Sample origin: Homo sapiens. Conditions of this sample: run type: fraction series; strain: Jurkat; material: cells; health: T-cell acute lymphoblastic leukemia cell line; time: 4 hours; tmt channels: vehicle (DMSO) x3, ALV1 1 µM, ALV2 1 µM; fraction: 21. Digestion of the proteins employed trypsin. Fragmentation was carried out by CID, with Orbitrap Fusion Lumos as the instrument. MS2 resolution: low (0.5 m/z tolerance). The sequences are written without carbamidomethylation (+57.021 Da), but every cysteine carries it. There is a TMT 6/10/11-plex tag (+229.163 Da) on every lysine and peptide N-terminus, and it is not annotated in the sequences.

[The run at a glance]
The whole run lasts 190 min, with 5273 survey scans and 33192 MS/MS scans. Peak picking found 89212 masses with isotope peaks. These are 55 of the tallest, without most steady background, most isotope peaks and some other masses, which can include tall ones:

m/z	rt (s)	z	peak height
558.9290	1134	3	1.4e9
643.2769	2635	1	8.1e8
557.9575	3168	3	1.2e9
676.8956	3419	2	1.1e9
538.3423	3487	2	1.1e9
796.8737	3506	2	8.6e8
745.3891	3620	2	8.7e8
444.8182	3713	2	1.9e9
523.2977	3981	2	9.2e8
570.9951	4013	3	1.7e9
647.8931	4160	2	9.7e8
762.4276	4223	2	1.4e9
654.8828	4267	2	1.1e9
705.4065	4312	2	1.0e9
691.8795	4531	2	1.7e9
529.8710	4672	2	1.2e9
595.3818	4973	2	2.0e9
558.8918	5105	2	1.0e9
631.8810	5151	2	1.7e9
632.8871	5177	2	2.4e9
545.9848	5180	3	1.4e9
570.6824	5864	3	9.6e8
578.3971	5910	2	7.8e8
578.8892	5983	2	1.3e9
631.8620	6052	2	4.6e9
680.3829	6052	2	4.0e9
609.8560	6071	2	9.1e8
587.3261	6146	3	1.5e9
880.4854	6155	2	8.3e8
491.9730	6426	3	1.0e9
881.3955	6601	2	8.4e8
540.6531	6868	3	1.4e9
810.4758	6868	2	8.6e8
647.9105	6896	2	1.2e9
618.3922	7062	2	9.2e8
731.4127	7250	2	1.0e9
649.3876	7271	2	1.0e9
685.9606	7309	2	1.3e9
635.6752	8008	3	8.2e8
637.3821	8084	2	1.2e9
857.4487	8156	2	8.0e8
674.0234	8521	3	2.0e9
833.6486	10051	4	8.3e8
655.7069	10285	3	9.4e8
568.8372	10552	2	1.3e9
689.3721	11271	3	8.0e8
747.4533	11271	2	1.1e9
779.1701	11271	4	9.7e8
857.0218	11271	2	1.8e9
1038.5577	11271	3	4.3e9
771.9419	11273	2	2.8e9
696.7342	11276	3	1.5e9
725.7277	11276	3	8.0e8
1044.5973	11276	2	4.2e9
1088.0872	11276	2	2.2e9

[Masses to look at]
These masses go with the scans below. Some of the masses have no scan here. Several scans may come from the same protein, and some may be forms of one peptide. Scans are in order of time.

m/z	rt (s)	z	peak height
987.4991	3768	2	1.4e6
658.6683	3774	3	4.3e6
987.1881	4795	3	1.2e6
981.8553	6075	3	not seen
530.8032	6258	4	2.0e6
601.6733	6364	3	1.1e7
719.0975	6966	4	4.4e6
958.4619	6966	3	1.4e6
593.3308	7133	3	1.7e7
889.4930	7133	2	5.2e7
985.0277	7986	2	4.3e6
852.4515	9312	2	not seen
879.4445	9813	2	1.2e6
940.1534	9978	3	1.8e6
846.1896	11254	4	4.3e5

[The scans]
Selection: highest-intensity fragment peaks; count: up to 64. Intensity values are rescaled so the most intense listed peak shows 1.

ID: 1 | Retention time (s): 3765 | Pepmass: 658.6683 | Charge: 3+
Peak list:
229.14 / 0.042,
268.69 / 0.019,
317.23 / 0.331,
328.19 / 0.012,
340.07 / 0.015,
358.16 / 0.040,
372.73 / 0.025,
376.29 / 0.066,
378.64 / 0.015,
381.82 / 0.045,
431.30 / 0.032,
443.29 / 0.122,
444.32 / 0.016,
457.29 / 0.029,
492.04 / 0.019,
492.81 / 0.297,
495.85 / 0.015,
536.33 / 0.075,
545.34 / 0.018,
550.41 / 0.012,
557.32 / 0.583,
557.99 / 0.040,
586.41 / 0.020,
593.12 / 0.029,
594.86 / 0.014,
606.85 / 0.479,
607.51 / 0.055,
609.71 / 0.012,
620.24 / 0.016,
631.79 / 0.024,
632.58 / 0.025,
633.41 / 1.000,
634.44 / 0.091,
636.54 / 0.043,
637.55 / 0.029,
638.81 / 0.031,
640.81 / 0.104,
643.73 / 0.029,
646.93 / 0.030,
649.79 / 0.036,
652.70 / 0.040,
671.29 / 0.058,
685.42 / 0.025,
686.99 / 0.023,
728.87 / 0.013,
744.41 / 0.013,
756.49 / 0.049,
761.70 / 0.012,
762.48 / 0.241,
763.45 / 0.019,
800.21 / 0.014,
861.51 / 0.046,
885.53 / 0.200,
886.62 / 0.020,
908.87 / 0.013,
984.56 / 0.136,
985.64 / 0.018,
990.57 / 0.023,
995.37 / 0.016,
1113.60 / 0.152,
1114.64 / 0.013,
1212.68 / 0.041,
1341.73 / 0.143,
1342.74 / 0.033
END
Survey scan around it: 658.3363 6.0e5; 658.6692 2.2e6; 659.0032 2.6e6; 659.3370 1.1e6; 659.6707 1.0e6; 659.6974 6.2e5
Plausible peptides: {"GGPEDAEVEVEPCK": 0.99}
Peak assignments:
  376.29 y1
  536.33 y2
  633.41 y3
  317.23 y3 2+
  762.48 y4
  381.82 y4 2+
  861.51 y5
  431.30 y5 2+
  990.57 y6
  685.42 b5
  756.49 b6
  885.53 b7
  443.29 b7 2+
  984.56 b8
  492.81 b8 2+
  1113.60 b9
  557.32 b9 2+
  1212.68 b10
  606.85 b10 2+
  1341.73 b11
  636.54 y9-H2O 2+
  652.70 p-H2O 3+
  634.44 y3 iso1
  763.45 y4 iso1
  886.62 b7 iso1
  985.64 b8 iso1
  1114.64 b9 iso1
  1342.74 b11 iso1

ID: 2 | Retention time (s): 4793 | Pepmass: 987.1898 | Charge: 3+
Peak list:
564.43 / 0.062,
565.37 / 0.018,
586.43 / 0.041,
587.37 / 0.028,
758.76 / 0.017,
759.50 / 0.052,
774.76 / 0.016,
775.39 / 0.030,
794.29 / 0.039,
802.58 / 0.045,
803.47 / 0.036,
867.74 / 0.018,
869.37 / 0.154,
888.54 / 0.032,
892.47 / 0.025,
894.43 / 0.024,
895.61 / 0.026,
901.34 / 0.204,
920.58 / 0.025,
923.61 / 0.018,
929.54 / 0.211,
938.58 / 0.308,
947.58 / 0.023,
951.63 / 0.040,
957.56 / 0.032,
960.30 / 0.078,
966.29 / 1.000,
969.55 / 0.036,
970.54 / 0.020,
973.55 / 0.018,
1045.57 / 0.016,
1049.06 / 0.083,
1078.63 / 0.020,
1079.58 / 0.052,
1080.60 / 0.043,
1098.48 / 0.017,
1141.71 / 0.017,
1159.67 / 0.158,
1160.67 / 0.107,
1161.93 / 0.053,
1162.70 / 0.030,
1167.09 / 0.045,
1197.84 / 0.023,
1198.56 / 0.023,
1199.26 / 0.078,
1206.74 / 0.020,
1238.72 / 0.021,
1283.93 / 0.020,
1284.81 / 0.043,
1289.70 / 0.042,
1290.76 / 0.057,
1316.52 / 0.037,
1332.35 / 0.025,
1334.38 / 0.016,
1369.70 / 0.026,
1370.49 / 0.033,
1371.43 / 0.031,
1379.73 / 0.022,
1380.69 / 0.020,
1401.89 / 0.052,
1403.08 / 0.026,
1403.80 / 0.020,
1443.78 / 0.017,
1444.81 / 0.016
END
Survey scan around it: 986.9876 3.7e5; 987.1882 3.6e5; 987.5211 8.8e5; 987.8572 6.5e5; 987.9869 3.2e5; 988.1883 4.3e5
Plausible peptides: {"VGVGTCGIADKPM[Oxidation]TQYQDTSK": 0.90}
Peak assignments:
  564.43 y3
  1443.78 y10
  901.34 y11 2+
  1159.67 b10
  565.37 y3 iso1
  1160.67 b10 iso1
  1444.81 y10 iso1

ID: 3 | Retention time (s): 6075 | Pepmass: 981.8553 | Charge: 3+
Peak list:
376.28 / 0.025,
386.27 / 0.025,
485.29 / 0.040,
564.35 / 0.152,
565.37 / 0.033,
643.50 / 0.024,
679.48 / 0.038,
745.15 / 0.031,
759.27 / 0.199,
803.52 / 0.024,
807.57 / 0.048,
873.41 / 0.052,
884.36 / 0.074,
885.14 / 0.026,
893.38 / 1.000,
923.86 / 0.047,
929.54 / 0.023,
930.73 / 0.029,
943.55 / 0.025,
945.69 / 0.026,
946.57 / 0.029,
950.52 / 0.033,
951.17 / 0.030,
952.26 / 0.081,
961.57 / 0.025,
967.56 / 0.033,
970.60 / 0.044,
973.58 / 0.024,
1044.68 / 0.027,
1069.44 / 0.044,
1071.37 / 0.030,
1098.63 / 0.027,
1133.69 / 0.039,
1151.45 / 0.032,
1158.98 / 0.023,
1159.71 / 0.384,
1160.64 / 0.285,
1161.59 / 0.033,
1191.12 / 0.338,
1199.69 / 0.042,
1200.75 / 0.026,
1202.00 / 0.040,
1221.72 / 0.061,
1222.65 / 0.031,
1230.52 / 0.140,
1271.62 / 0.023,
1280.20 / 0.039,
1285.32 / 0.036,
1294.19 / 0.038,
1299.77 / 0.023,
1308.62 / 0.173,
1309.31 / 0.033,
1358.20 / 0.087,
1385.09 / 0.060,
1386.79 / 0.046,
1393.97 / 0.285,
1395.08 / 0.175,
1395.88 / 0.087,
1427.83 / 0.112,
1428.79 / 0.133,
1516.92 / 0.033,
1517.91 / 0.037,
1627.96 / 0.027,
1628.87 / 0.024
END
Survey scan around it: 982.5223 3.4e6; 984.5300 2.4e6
Relative to scan 2, the neutral mass is about 16.00 Da lighter. The peaks in common include that scan's b10 and y3. Shifted by that mass, divided by the ion's charge: that scan's y10 to 1427.83, y11 2+ to 893.38.
Plausible peptides: {"VGVGTCGIADKPMTQYQDTSK": 0.99}
Peak assignments:
  376.28 y1
  564.35 y3
  679.48 y4
  970.60 y6
  1098.63 y7
  1199.69 y8
  1427.83 y10
  893.38 y11 2+
  950.52 y12 2+
  1071.37 y15 2+
  1230.52 y18 2+
  1308.62 y20 2+
  386.27 b2
  643.50 b5
  803.52 b6
  973.58 b8
  1044.68 b9
  1159.71 b10
  1516.92 b11
  759.27 b11 2+
  565.37 y3 iso1
  1160.64 b10 iso1
  1200.75 y8 iso1
  1517.91 b11 iso1

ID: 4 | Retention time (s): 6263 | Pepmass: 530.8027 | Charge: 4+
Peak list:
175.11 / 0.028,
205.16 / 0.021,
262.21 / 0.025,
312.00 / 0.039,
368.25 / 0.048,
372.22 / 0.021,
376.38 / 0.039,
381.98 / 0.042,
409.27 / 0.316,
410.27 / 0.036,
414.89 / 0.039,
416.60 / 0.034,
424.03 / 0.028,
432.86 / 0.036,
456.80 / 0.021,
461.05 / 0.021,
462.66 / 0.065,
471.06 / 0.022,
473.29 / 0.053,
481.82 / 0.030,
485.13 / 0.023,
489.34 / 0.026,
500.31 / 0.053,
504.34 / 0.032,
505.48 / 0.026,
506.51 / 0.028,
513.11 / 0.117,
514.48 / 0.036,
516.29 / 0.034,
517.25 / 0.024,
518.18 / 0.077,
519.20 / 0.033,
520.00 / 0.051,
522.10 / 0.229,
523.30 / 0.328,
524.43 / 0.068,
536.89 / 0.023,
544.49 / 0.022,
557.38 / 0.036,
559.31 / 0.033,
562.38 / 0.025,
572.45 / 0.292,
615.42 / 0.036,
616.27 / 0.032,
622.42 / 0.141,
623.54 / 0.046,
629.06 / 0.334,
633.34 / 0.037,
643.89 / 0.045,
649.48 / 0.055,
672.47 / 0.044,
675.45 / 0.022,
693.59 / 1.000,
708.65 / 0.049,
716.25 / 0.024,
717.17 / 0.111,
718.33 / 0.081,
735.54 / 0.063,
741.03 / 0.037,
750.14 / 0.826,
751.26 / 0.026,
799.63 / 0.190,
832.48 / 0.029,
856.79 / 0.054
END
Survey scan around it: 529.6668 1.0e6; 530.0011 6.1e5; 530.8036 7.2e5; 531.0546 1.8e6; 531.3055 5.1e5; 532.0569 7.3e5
Plausible peptides: {"TLGNGRPFAIELVNPHR": 0.99}
Peak assignments:
  175.11 y1
  409.27 y3
  523.30 y4
  622.42 y5
  735.54 y6
  615.42 b4
  672.47 b5
  572.45 b9 2+
  629.06 b10 2+
  693.59 b11 2+
  750.14 b12 2+
  799.63 b13 2+
  410.27 y3 iso1
  524.43 y4 iso1
  623.54 y5 iso1

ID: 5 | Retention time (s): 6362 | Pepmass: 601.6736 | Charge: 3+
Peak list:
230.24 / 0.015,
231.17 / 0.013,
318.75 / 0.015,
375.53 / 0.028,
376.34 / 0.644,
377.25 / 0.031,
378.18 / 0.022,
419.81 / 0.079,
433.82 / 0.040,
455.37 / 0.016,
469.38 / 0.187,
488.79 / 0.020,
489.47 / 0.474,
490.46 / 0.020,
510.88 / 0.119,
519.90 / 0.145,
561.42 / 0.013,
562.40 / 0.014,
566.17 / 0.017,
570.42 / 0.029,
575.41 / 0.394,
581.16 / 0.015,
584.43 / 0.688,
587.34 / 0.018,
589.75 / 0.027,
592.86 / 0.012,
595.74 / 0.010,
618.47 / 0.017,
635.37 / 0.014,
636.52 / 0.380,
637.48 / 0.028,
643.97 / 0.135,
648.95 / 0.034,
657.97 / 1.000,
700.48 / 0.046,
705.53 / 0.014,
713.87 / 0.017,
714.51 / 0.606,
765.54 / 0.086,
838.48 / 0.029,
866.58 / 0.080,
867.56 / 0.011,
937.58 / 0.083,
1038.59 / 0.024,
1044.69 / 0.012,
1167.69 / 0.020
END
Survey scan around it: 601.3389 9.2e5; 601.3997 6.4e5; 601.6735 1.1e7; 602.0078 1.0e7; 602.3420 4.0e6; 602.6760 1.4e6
Plausible peptides: {"HVNEEVTEFLK": 0.99}
Peak assignments:
  376.34 y1
  489.47 y2
  636.52 y3
  765.54 y4
  866.58 y5
  433.82 y5 2+
  838.48 b5
  419.81 b5 2+
  937.58 b6
  469.38 b6 2+
  1038.59 b7
  519.90 b7 2+
  1167.69 b8
  584.43 b8 2+
  657.97 b9 2+
  714.51 b10 2+
  510.88 b7-H2O 2+
  575.41 b8-H2O 2+
  648.95 b9-H2O 2+
  377.25 y1 iso1
  490.46 y2 iso1
  637.48 y3 iso1
  867.56 y5 iso1

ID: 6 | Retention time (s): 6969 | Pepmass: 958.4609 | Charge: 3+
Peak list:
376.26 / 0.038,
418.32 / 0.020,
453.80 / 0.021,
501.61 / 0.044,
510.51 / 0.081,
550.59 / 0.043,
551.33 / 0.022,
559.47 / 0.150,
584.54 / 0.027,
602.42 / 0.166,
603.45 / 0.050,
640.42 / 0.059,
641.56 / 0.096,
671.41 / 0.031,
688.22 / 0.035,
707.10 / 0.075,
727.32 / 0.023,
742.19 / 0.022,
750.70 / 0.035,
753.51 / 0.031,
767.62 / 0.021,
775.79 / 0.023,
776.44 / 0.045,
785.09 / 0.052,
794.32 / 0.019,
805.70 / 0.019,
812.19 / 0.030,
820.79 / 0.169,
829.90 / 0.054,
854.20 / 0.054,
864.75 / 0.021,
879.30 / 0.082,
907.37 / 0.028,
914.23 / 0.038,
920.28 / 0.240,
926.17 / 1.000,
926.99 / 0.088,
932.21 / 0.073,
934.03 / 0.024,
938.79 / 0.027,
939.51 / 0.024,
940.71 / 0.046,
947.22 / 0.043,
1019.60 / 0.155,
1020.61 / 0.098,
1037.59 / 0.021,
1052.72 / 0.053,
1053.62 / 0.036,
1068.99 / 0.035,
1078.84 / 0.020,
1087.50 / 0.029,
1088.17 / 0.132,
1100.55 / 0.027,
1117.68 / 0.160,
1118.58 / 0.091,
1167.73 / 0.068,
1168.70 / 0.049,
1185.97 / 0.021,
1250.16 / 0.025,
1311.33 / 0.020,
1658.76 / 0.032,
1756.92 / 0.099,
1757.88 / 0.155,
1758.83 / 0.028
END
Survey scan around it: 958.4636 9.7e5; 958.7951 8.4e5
Plausible peptides: {"HGTDLWIDNMSSAVPNHS[Phospho]PEK": 0.90}
Peak assignments:
  602.42 y3
  453.80 y5 2+
  1020.61 y6
  1117.68 y7
  559.47 y7 2+
  688.22 y10 2+
  854.20 y13 2+
  640.42 b4
  753.51 b5
  939.51 b6
  1052.72 b7
  1167.73 b8
  641.56 b9 2+
  707.10 b10 2+
  750.70 b11 2+
  1756.92 b14
  879.30 b14 2+
  671.41 y4-H3PO4
  1019.60 y7-H3PO4
  1100.55 y7-NH3
  510.51 y7-H3PO4 2+
  820.79 b13-H2O 2+
  1087.50 b18-H3PO4 2+
  926.17 p-H3PO4 3+
  603.45 y3 iso1
  1053.62 b7 iso1
  1118.58 y7 iso1
  1168.70 b8 iso1

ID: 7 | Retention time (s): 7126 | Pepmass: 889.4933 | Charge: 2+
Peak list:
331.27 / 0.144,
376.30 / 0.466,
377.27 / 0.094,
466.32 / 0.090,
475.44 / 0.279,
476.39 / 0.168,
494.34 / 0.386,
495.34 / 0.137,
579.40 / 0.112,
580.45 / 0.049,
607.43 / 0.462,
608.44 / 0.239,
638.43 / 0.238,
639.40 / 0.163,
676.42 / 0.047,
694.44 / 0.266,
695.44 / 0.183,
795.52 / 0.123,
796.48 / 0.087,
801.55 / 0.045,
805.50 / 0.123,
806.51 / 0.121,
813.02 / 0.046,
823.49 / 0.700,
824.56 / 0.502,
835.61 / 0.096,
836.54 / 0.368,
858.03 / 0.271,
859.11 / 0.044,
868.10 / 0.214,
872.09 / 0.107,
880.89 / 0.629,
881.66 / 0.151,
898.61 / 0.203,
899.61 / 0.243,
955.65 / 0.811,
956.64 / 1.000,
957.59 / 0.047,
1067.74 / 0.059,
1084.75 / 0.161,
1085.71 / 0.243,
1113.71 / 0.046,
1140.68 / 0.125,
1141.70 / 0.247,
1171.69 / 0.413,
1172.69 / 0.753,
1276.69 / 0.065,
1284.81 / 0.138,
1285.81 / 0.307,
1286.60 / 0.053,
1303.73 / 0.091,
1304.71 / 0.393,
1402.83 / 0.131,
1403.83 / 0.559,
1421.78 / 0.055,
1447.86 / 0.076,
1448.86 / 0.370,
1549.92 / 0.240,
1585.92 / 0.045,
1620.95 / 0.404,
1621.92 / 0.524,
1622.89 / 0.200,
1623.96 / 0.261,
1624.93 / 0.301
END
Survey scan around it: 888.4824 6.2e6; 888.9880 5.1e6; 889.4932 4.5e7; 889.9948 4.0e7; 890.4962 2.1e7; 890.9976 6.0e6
Plausible peptides: {"TYLSEGPYYVK": 0.99}
Peak assignments:
  376.30 y1
  475.44 y2
  638.43 y3
  801.55 y4
  898.61 y5
  955.65 y6
  1084.75 y7
  1171.69 y8
  1284.81 y9
  1447.86 y10
  331.27 b1
  494.34 b2
  607.43 b3
  694.44 b4
  823.49 b5
  1140.68 b8
  1303.73 b9
  1402.83 b10
  1067.74 y7-NH3
  676.42 b4-H2O
  805.50 b5-H2O
  466.32 a2
  579.40 a3
  795.52 a5
  880.89 p-H2O 2+
  377.27 y1 iso1
  495.34 b2 iso1
  608.44 b3 iso1

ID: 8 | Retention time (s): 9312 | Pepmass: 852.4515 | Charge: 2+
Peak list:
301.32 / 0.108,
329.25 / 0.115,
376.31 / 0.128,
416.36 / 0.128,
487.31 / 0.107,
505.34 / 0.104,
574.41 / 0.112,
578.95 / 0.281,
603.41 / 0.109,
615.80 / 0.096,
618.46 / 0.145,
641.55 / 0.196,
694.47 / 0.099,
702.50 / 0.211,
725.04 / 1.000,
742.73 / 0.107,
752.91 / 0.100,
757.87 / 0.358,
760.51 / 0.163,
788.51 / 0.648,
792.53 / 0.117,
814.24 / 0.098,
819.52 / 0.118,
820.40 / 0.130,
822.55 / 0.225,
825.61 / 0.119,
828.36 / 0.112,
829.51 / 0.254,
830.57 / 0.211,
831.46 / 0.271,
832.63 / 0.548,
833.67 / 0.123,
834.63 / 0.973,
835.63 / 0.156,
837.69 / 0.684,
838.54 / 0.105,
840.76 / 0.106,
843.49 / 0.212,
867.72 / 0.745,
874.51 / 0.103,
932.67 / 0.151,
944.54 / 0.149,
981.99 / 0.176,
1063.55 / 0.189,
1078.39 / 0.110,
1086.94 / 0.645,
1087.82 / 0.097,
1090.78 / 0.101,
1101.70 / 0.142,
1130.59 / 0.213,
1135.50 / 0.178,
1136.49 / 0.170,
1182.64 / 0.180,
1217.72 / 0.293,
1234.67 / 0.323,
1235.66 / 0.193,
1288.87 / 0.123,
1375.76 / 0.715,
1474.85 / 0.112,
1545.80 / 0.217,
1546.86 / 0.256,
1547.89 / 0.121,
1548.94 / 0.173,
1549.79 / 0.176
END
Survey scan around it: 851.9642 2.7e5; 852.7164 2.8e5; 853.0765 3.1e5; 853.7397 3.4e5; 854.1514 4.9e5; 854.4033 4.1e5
Plausible peptides: {"VSASWSYTAFVTR": 0.99}
Peak assignments:
  694.47 y6
  944.54 y8
  1130.59 y9
  1217.72 y10
  1288.87 y11
  1375.76 y12
  329.25 b1
  416.36 b2
  487.31 b3
  574.41 b4
  760.51 b5
  1182.64 b9
  505.34 y4-NH3
  829.51 b6-H2O
  301.32 a1
  843.49 p-H2O 2+

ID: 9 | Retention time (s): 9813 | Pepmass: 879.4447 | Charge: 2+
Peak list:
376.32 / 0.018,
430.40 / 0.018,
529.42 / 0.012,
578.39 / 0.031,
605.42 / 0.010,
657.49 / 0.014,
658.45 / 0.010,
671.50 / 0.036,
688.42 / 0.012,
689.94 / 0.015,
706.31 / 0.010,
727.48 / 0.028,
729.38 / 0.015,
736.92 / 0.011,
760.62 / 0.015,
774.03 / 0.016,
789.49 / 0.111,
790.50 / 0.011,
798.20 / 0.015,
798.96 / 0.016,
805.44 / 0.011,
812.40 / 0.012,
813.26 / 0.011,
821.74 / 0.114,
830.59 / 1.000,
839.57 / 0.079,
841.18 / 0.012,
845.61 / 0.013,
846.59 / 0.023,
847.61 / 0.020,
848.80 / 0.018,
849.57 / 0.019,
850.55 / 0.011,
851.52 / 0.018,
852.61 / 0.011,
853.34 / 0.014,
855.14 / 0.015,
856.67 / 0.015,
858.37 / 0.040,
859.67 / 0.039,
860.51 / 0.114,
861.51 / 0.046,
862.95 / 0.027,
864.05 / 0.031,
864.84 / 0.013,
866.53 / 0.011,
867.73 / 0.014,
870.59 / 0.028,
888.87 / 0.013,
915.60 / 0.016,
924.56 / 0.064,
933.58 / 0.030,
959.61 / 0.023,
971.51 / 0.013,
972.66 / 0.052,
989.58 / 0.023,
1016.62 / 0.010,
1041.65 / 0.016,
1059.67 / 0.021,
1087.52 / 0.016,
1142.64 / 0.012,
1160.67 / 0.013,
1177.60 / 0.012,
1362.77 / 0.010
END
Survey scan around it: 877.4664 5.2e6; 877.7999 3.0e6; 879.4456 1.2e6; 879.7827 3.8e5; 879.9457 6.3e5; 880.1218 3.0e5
Plausible peptides: {"NGGSLS[Phospho]FDAAVALAR": 0.30, "none of these": 0.70}
Peak assignments:
  671.50 y7
  933.58 y9
  972.66 b7
  727.48 b6-H3PO4
  989.58 b8-H3PO4
  1059.67 a8
  830.59 p-H3PO4 2+
  870.59 p-H2O 2+

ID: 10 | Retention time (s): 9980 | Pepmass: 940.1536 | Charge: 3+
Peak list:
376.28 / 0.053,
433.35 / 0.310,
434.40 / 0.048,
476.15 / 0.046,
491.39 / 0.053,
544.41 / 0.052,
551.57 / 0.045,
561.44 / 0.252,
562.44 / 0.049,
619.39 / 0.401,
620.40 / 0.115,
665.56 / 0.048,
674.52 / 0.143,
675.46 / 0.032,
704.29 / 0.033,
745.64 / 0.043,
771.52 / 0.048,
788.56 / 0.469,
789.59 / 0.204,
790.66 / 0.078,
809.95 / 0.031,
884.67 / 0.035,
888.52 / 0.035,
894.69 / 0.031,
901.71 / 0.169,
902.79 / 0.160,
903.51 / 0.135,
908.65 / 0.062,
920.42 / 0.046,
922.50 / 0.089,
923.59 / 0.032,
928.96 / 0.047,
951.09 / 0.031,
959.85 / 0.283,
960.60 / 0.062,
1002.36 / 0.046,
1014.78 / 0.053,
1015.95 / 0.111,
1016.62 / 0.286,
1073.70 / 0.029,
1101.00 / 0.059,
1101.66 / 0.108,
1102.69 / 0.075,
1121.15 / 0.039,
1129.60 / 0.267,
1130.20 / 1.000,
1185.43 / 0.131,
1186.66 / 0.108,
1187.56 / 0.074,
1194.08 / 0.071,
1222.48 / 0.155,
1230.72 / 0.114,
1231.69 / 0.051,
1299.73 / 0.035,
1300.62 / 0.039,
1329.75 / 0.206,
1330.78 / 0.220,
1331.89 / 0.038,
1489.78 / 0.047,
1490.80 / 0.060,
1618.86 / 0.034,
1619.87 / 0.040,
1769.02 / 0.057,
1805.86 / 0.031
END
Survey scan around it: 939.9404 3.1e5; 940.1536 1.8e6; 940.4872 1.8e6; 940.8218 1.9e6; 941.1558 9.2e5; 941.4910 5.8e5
Plausible peptides: {"NFQPGDNVEVCEGELINLQGK": 0.99}
Peak assignments:
  376.28 y1
  433.35 y2
  561.44 y3
  674.52 y4
  788.56 y5
  901.71 y6
  1014.78 y7
  491.39 b2
  619.39 b3
  888.52 b6
  1101.66 b8
  1230.72 b9
  1618.86 b12
  809.95 b12 2+
  959.85 b15 2+
  1015.95 b16 2+
  1129.60 b18 2+
  1222.48 b20 2+
  544.41 y3-NH3
  771.52 y5-NH3
  884.67 y6-NH3
  1329.75 b10 or y10
  434.40 y2 iso1
  562.44 y3 iso1
  620.40 b3 iso1
  675.46 y4 iso1
  789.59 y5 iso1
  1102.69 b8 iso1
  1231.69 b9 iso1
  1619.87 b12 iso1

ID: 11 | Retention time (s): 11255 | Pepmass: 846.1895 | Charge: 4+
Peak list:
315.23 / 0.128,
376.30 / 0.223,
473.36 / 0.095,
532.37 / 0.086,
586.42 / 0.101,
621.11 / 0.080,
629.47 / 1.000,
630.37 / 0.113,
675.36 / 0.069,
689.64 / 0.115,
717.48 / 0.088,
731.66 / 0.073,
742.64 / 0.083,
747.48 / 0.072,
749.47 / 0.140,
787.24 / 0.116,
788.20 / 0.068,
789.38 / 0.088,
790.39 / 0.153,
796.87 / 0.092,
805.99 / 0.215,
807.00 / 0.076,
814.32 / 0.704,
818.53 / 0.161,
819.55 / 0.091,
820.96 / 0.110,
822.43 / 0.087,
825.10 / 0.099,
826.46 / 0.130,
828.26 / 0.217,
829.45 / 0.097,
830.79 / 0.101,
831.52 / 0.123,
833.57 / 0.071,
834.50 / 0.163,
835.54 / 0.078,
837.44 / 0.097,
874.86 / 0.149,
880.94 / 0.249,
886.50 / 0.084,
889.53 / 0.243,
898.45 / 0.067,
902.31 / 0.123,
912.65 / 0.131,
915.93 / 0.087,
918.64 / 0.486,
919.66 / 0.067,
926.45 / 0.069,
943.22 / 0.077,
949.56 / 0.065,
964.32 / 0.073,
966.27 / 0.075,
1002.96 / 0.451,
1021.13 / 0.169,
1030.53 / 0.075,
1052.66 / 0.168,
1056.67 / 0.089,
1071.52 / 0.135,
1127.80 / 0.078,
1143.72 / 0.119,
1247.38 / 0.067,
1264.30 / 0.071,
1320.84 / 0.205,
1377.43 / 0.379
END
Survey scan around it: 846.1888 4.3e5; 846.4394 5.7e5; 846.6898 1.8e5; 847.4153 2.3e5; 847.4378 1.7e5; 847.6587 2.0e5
Plausible peptides: {"SSVGETVYGGSDELSDDITQQ[Deamidated]QLLPGVK": 0.35, "SSVGETVYGGSDELSDDITQQQ[Deamidated]LLPGVK": 0.30, "SSVGETVYGGSDELSDDITQ[Deamidated]QQLLPGVK": 0.25}
These differ only in where the modification sits.
Peak assignments, taking the likeliest candidate:
  376.30 y1
  532.37 y3
  629.47 y4
  315.23 y4 2+
  742.64 y5
  621.11 y9 2+
  886.50 y14 2+
  943.22 y15 2+
  1247.38 y21 2+
  790.39 b6
  889.53 b7
  1052.66 b8
  805.99 b14 2+
  1021.13 b18 2+
  1071.52 b19 2+
  1264.30 b22 2+
  1320.84 b23 2+
  1377.43 b24 2+
  630.37 y4 iso1

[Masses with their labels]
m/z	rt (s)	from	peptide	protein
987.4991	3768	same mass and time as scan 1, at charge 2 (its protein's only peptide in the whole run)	GGPEDAEVEVEPCK	ZCCHC2 (rests on one peptide)
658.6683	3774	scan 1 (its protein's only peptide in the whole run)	GGPEDAEVEVEPCK	ZCCHC2 (rests on one peptide)
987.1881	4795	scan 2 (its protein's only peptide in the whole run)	VGVGTCGIADKPM[Oxidation]TQYQDTSK	SMNDC1 (rests on one peptide)
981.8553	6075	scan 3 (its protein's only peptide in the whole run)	VGVGTCGIADKPMTQYQDTSK	SMNDC1 (rests on one peptide)
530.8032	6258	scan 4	TLGNGRPFAIELVNPHR	PUS10
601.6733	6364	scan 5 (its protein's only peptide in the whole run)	HVNEEVTEFLK	ICE2 (rests on one peptide)
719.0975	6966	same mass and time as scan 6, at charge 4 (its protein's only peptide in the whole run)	HGTDLWIDNMSSAVPNHS[Phospho]PEK	ARFGAP2 (rests on one peptide)
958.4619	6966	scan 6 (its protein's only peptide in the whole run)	HGTDLWIDNMSSAVPNHS[Phospho]PEK	ARFGAP2 (rests on one peptide)
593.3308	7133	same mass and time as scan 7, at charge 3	TYLSEGPYYVK	PSMD5
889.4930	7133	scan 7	TYLSEGPYYVK	PSMD5
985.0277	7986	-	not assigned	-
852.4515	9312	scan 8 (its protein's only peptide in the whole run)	VSASWSYTAFVTR	RCCD1 (rests on one peptide)
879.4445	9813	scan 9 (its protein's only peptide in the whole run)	NGGSLS[Phospho]FDAAVALAR (only a guess)	ARHGAP30, if the peptide is right (rests on one peptide)
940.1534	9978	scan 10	NFQPGDNVEVCEGELINLQGK	SUPT5H
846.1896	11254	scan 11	SSVGETVYGGSDELSDDITQQ[Deamidated]QLLPGVK (site uncertain)	SUPT5H

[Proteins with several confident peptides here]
- Scans 10 and 11: 2 peptides of Transcription elongation factor SPT5 (SUPT5H, O00267). These scans cover residues 148-175 and 419-439 of its 1087 residues.